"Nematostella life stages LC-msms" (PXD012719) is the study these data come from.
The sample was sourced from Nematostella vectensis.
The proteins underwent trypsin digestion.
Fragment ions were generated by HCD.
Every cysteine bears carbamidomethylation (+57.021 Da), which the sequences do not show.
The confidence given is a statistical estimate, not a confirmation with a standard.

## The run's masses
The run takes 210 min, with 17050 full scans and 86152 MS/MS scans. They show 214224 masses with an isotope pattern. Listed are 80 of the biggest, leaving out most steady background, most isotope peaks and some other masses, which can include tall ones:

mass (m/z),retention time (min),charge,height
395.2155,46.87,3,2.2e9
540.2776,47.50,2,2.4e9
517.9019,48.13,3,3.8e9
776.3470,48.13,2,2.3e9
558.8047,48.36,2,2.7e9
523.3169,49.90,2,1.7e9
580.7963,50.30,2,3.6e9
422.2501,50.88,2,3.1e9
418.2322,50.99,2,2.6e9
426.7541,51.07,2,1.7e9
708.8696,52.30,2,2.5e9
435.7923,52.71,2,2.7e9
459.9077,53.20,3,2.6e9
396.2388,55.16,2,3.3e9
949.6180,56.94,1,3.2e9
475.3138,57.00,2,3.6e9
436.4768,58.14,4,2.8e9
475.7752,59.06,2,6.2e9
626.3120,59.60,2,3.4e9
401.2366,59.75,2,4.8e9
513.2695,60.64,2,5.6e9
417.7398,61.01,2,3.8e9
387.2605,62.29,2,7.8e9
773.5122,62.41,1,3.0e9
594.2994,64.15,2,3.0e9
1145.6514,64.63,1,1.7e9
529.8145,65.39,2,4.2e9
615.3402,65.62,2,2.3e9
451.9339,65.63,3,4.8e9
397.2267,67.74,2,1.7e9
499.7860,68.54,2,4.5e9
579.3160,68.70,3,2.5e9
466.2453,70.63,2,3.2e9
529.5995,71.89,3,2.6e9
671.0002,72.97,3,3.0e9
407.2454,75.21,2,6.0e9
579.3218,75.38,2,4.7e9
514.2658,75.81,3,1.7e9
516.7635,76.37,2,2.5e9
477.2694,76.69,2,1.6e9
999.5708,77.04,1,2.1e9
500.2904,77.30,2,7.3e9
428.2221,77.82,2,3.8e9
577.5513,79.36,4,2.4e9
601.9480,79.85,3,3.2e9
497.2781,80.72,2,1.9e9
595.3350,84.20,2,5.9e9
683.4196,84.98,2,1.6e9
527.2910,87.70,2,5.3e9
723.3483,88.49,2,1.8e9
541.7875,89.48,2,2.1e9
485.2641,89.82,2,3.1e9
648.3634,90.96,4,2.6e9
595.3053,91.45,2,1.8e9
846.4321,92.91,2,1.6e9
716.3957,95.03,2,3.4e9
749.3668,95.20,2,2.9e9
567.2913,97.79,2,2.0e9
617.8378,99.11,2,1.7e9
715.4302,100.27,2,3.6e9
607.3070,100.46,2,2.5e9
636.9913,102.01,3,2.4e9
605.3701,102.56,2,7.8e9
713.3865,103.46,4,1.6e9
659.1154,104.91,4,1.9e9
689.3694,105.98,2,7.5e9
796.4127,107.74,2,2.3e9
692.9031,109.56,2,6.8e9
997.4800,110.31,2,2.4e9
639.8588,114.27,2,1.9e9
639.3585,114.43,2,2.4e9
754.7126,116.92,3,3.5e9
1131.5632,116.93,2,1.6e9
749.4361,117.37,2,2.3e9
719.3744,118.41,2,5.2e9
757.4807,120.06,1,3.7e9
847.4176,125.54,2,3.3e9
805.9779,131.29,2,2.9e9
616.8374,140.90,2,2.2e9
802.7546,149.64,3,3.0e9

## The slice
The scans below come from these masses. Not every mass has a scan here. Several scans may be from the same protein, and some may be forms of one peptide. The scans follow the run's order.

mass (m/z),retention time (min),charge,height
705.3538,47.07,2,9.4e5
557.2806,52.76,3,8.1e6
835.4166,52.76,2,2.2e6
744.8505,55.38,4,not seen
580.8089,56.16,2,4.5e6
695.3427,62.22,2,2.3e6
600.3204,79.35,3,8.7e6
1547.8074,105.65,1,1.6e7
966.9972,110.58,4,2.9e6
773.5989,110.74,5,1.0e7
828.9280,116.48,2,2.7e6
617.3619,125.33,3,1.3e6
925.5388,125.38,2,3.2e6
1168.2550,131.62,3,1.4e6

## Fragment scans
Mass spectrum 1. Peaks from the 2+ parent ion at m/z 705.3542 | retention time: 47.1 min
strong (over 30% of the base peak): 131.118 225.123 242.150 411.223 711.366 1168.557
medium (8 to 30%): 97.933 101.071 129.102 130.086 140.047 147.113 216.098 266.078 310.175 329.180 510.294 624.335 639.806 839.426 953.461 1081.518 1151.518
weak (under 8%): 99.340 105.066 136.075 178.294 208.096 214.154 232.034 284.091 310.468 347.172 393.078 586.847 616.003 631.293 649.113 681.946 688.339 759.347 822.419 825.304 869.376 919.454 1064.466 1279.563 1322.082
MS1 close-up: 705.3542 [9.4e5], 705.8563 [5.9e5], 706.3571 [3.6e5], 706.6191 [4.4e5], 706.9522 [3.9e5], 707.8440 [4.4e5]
Fragment matches: y10 (1168.557) | b2 (242.150) | y3 (411.223) | y6 (711.366) | b2-17 (225.123) | y1 (147.113) | y11-18^2 (639.806) | y8 (953.461) | y2 (310.175) | y1-18 (129.102) | y7 (839.426) | internal-QS (216.098) | b3 (329.180) | y10-17 (1151.518) | y5 (624.335) | y9 (1081.518) | y1-17 (130.086) | imm Q (101.071) | y4 (510.294) | imm Y (136.075) | a2 (214.154)
Rank 1: IQSQNQSNVTYK, 99%

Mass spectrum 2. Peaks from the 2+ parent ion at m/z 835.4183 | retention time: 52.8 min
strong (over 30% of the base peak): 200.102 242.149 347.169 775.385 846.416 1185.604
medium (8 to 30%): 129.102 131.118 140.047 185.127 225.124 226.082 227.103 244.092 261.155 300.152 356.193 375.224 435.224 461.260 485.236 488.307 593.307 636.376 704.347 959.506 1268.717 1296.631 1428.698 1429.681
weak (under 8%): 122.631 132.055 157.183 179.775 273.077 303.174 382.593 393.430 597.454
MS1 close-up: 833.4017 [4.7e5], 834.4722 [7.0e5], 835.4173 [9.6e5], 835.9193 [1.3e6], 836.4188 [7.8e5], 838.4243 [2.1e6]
Fragment matches: y10 (1185.604) | b2 (242.149) | y6 (775.385) | y7 (846.416) | y12 (1428.698) | b2-17 (225.124) | internal-NE (244.092) | internal-EP (227.103) | b3 (356.193) | y5 (704.347) | y10^2 (593.307) | y8 (959.506) | internal-NE-18 (226.082) | b4 (485.236) | y11-18 (1296.631) | internal-LA (185.127) | y2 (303.174)
Rank 1: IQNEPELAATYHQR, 99%

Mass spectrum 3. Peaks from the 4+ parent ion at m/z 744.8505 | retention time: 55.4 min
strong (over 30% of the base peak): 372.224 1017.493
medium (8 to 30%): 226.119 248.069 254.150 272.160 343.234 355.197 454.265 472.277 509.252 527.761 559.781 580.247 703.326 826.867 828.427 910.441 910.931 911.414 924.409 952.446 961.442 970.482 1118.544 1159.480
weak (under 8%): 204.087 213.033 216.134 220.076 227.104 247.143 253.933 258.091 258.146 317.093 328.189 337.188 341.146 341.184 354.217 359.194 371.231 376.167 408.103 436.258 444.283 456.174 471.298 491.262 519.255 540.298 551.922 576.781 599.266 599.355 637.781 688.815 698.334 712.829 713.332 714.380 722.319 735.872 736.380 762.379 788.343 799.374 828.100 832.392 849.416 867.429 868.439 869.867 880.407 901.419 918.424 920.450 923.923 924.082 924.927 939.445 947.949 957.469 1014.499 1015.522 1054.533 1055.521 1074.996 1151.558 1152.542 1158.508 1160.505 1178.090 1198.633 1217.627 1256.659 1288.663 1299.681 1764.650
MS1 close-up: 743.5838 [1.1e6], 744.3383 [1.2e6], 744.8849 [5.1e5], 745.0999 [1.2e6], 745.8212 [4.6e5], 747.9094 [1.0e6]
Fragment matches: y3 (372.224) | y10^2 (527.761) | b2 (248.069) | b17^2 (961.442) | y3-17 (355.197) | y4-17 (454.265) | b14^2 (826.867) | b16^2 (910.931) | y8 (828.427) | b17-18^2 (952.446) | y10 (1054.533) | y6 (599.355) | internal-PEND (456.174) | y9-18 (939.445) | y10-17^2 (519.255) | internal-CSK (376.167) | a2 (220.076) | y9 (957.469) | y4 (471.298) | internal-PEN (341.146) | y2-17 (258.146) | y7 (714.380) | y3-18 (354.217) | b3 (408.103)
Rank 1: SCCSKPCTGFTRPIPATPENDGAVPQK at M+1, 90%

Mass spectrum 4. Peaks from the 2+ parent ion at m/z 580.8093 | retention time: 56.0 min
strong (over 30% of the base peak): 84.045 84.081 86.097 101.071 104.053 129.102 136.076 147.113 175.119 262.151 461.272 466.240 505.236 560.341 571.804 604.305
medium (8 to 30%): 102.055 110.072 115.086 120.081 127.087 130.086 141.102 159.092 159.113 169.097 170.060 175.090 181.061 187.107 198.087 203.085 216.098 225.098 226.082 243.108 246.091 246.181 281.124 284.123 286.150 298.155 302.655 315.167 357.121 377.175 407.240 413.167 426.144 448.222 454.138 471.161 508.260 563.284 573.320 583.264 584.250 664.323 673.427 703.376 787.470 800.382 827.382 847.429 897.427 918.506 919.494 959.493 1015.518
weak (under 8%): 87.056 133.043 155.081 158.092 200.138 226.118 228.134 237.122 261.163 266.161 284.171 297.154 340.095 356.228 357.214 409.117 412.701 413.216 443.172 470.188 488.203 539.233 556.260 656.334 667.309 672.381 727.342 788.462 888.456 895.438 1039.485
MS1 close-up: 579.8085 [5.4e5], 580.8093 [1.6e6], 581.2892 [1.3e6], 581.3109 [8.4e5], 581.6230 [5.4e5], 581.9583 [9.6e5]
Fragment matches: y1-18 (129.102) | parent-18^2 (571.804) | y4 (461.272) | imm L/I (86.097) | y5 (560.341) | y1 (147.113) | imm K-17 (84.081) | a1 (101.071) | imm Q-17 (84.045) | imm M (104.053) | b2 (243.108) | y7 (787.470) | y1-17 (130.086) | b2-17 (226.082) | y2 (246.181) | y8 (918.506) | b2-18 (225.098) | b5-17 (584.250) | b3-17 (357.121) | y6 (673.427) | b4-17 (471.161) | y9-17^2 (508.260) | b5-18 (583.264) | internal-VSQ (315.167) | b8-18 (897.427) | y9-17 (1015.518) | imm N (87.056) | y3-18 (356.228) | y3-17 (357.214) | b4-18 (470.188) | internal-VSQ-18 (297.154)
Rank 1: QNMNIVSQVK, 99%

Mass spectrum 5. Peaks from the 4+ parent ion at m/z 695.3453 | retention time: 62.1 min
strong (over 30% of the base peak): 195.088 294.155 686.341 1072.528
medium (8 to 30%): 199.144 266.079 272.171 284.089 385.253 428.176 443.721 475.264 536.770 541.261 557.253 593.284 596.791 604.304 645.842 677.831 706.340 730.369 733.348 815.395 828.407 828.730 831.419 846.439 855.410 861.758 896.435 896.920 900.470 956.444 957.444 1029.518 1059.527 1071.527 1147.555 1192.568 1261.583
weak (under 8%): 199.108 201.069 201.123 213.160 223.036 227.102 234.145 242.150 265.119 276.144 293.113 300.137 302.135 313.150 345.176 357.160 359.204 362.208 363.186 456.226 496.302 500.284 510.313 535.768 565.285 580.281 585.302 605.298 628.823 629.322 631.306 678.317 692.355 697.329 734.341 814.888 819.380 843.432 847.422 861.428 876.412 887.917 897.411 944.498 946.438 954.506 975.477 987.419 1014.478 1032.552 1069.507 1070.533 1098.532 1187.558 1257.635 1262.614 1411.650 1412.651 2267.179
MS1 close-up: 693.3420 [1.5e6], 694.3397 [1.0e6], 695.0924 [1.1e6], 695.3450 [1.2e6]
Fragment matches: b2 (195.088) | y9 (1072.528) | b3 (294.155) | y9^2 (536.770) | y21^3 (828.407) | b17-17^2 (957.444) | y7 (846.439) | y6 (733.348) | y15^2 (896.435) | y5 (604.304) | b8^2 (443.721) | internal-PVCVH (593.284) | y4 (475.264) | y22^3+i (861.758) | y14^2+i (815.395) | internal-PVC (357.160) | y14^2 (814.888) | y17^2 (1014.478) | y10 (1187.558) | internal-PVCVHV (692.355) | y22^3 (861.428) | internal-DKT (345.176) | y8 (975.477) | b3-18 (276.144) | internal-VPVC (456.226) | y15-17^2 (887.917)
Rank 1: GHVPVCVHVYPDKTDPELEEAQTR at M+2, 90%

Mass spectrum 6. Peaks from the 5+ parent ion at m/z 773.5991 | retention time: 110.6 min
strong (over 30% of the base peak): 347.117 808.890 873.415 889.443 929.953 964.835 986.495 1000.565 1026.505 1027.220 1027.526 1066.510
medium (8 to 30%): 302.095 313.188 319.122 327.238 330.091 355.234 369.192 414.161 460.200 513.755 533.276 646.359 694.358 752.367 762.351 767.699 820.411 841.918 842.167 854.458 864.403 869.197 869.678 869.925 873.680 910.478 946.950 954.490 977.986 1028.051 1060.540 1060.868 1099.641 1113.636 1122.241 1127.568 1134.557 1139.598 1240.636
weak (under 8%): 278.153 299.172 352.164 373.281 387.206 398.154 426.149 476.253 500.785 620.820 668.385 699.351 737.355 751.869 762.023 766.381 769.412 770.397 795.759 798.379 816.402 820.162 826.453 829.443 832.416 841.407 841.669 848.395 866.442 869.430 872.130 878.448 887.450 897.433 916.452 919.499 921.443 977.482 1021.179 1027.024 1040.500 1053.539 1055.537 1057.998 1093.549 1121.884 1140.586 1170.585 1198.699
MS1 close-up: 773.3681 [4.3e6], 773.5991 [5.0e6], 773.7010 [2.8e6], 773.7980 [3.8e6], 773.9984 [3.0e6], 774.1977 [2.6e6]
Fragment matches: y9 (1000.565) | y26^3 (964.835) | y10 (1099.641) | y25^3 (910.478) | y28^3+i (1060.868) | b4 (355.234) | y30^3 (1127.568) | a4 (327.238) | b10 (1134.557) | y28^3 (1060.540) | y24^3 (872.130) | y23^3 (829.443) | y9^2 (500.785) | b16-17^2 (897.433) | y14^2 (769.412) | y11 (1198.699) | y12^2 (668.385) | y22^3 (795.759) | y3 (373.281)
Rank 1: AVALQSNTWYDQTGFKPAAYISDHVVPEASKDLLK at M+1, 85%

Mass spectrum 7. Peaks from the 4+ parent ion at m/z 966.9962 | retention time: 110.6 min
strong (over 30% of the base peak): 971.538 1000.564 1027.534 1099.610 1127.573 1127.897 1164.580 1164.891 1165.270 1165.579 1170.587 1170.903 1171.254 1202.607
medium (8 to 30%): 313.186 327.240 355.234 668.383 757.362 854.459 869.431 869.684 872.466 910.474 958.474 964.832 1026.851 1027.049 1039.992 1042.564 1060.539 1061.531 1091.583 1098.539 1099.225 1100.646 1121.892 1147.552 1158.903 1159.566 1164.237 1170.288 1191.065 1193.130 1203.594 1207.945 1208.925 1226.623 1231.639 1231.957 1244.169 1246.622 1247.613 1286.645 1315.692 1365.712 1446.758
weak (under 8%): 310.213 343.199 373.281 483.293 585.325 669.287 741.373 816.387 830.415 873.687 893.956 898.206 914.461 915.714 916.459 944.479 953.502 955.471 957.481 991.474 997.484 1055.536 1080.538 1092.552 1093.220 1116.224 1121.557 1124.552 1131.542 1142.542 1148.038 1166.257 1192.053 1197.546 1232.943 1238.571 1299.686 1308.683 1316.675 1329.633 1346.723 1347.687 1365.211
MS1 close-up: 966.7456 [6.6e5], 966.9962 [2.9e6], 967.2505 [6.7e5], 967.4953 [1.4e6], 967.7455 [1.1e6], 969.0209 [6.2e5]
Fragment matches: y9 (1000.564) | y30^3 (1127.573) | b32^3+i (1164.580) | b4 (355.234) | y19^2 (1027.049) | y26^3 (964.832) | internal-ALQ (313.186) | a4 (327.240) | y27^3 (1026.851) | y25^2+i (1365.712) | y22^2 (1193.130) | y25^3 (910.474) | b32^3 (1164.237) | y12^2 (668.383) | y28^3 (1060.539) | y33^3 (1231.639) | y29^3 (1098.539) | y32^3 (1207.945) | y26^2 (1446.758) | b5 (483.293) | y25^2 (1365.211) | y3 (373.281)
Rank 1: AVALQSNTWYDQTGFKPAAYISDHVVPEASKDLLK at M+2, 70%; else AVALQSN(deam)TWYDQTGFKPAAYISDHVVPEASKDLLK at M+1, 20%
The extra dalton could be deamidation or an isotope peak.

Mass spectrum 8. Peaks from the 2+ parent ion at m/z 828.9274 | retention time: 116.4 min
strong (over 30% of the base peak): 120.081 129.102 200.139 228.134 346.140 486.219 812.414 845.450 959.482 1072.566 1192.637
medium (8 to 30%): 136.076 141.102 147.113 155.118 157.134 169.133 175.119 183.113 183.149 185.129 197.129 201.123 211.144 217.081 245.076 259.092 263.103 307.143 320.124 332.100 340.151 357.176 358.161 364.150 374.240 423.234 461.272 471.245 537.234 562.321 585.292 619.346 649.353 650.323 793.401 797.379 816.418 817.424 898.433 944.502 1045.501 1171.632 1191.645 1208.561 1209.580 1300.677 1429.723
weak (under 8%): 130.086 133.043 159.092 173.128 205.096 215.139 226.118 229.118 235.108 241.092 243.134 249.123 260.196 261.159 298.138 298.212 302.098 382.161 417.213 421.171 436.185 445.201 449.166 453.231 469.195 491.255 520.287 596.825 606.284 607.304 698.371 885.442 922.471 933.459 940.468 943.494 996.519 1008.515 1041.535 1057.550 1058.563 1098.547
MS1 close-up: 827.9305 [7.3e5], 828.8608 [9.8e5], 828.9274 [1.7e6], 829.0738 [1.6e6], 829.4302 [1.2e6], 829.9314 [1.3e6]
Fragment matches: a2 (200.139) | imm F (120.081) | b2 (228.134) | y8 (959.482) | y9 (1072.566) | y1-18 (129.102) | y7 (812.414) | b4 (486.219) | y6 (649.353) | y12 (1429.723) | internal-EE (259.092) | b3 (357.176) | imm Y (136.076) | internal-EV-28 (201.123) | y1 (147.113) | internal-EEV (358.161) | b5 (585.292) | y10 (1171.632) | y5 (562.321) | y11 (1300.677) | y4 (461.272) | b3-17 (340.151) | y8-18^2 (471.245) | y3 (374.240) | internal-EV (229.118) | internal-IE (243.134) | y2 (260.196) | y1-17 (130.086) | b4-17 (469.195) | internal-LF (261.159) | internal-IE-28 (215.139) | b6 (698.371)
Rank 1: NIEEVLFYSTSNLK, 99%

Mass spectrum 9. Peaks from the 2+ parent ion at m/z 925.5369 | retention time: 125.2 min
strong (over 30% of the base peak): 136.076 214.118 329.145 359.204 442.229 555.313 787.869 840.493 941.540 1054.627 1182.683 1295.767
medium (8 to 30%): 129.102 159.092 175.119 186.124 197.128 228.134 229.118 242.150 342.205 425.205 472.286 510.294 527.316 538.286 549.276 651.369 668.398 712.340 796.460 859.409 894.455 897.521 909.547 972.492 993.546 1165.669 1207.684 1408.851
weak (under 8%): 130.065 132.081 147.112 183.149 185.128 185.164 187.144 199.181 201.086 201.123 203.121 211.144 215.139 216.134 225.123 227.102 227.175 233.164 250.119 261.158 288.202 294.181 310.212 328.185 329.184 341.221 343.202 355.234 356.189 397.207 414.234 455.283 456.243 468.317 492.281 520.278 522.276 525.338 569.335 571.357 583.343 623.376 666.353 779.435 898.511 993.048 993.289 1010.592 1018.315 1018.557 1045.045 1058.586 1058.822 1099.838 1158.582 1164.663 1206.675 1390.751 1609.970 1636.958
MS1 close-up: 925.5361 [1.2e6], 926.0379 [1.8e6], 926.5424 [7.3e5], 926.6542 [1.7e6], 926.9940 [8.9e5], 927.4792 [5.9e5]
Fragment matches: y9 (941.540) | y8 (840.493) | y3 (359.204) | y10 (1054.627) | b3 (329.145) | y11 (1182.683) | y12 (1295.767) | b4 (442.229) | b5 (555.313) | b2 (214.118) | b6 (668.398) | y4 (472.286) | y1 (175.119) | a2 (186.124) | y13 (1408.851) | internal-DLL (342.205) | b7 (796.460) | b5-17 (538.286) | a5 (527.316) | internal-DL (229.118) | internal-IT-18 (197.128) | b4-17 (425.205) | b6-17 (651.369) | b8 (909.547) | internal-LQ (242.150) | internal-IT (215.139) | internal-IP (211.144) | internal-LL (227.175) | b7-17 (779.435) | a4 (414.234) | b9 (1010.592) | internal-LLQ (355.234) | internal-DLLL (455.283) | internal-LL-28 (199.181) | internal-DL-28 (201.123) | y11-18 (1164.663) | internal-IT-28 (187.144) | y15 (1636.958) | internal-VDL (328.185) | internal-IP-28 (183.149) | internal-VIP (310.212) | y5 (571.357) | internal-LLLQ (468.317)
Rank 1: NVDLLLQITPTAVIPSR, 99%

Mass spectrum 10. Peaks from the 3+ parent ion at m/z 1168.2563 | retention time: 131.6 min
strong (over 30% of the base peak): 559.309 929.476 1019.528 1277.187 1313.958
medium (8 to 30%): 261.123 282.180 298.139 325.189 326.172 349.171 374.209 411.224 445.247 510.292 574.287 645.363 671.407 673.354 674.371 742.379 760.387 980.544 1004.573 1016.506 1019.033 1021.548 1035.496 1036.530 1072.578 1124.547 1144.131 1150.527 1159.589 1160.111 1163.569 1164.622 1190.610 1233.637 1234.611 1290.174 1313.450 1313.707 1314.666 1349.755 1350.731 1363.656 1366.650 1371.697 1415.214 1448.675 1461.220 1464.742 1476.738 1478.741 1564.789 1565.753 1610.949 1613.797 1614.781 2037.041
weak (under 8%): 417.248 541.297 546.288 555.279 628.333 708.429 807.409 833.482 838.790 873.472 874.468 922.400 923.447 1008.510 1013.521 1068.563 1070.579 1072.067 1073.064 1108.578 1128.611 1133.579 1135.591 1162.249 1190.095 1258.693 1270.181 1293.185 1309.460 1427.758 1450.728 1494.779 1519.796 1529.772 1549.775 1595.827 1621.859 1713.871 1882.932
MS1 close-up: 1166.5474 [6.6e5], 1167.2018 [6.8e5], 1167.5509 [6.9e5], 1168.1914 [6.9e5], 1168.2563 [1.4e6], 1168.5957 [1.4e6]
Fragment matches: y5 (559.309) | y18^2+i (1019.528) | y8 (929.476) | y18^2 (1019.033) | b5 (574.287) | y11 (1234.611) | b6 (673.354) | y12 (1363.656) | y9 (1016.506) | internal-PIAE (411.224) | y18 (2037.041) | b2 (261.123) | internal-PIAEV (510.292) | y14 (1613.797) | a6 (645.363) | internal-PVQ (325.189) | y21^2 (1190.610) | internal-PIA (282.180) | b13-18 (1448.675) | b4 (445.247) | b3 (374.209) | b7 (760.387) | b9 (1036.530) | y13 (1476.738) | y10 (1163.569) | y3 (349.171) | b7-18 (742.379) | internal-EVP (326.172) | y14^2 (807.409) | y5-18 (541.297) | a5 (546.288) | parent-18^3 (1162.249) | b8 (923.447) | y19^2 (1068.563) | y27^2 (1529.772) | a4 (417.248)
Rank 1: YPIAEVSYLSDEVPVQVHLEAFSPCIPLDSK, 99%

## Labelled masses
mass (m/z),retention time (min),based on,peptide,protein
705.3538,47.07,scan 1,IQSQNQSNVTYK,lasp2
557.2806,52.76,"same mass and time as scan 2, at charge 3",IQNEPELAATYHQR,PB1 domain-containing protein (A7S631)
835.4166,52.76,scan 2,IQNEPELAATYHQR,PB1 domain-containing protein (A7S631)
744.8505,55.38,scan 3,SCCSKPCTGFTRPIPATPENDGAVPQK at M+1,PB1 domain-containing protein (A7S631)
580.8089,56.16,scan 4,QNMNIVSQVK,lasp2
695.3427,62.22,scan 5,GHVPVCVHVYPDKTDPELEEAQTR at M+2,Alanyl-transfer RNA synthetases family profile domain-containing protein (A7RHY7)
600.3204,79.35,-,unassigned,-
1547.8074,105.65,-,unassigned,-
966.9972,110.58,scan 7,AVALQSNTWYDQTGFKPAAYISDHVVPEASKDLLK at M+2 (uncertain),PB1 domain-containing protein (A7S631)
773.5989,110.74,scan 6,AVALQSNTWYDQTGFKPAAYISDHVVPEASKDLLK at M+1,PB1 domain-containing protein (A7S631)
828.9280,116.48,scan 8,NIEEVLFYSTSNLK,PB1 domain-containing protein (A7S631)
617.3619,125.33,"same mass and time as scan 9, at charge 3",NVDLLLQITPTAVIPSR,PB1 domain-containing protein (A7S631)
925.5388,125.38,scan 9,NVDLLLQITPTAVIPSR,PB1 domain-containing protein (A7S631)
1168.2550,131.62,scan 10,YPIAEVSYLSDEVPVQVHLEAFSPCIPLDSK,PB1 domain-containing protein (A7S631)

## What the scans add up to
- Scans 1 and 4: 2 peptides of LIM and SH3 domain protein 2 (lasp2, I2G9D1). These scans cover residues 76-87 and 111-120 of its 243 residues.
- Scans 2, 3, 6, 7, 8, 9 and 10: 6 peptides of PB1 domain-containing protein (NEMVEDRAFT_v1g243127, A7S631). These scans cover residues 116-142, 213-247, 261-291, 490-503, 589-605 and 717-730 of its 1090 residues.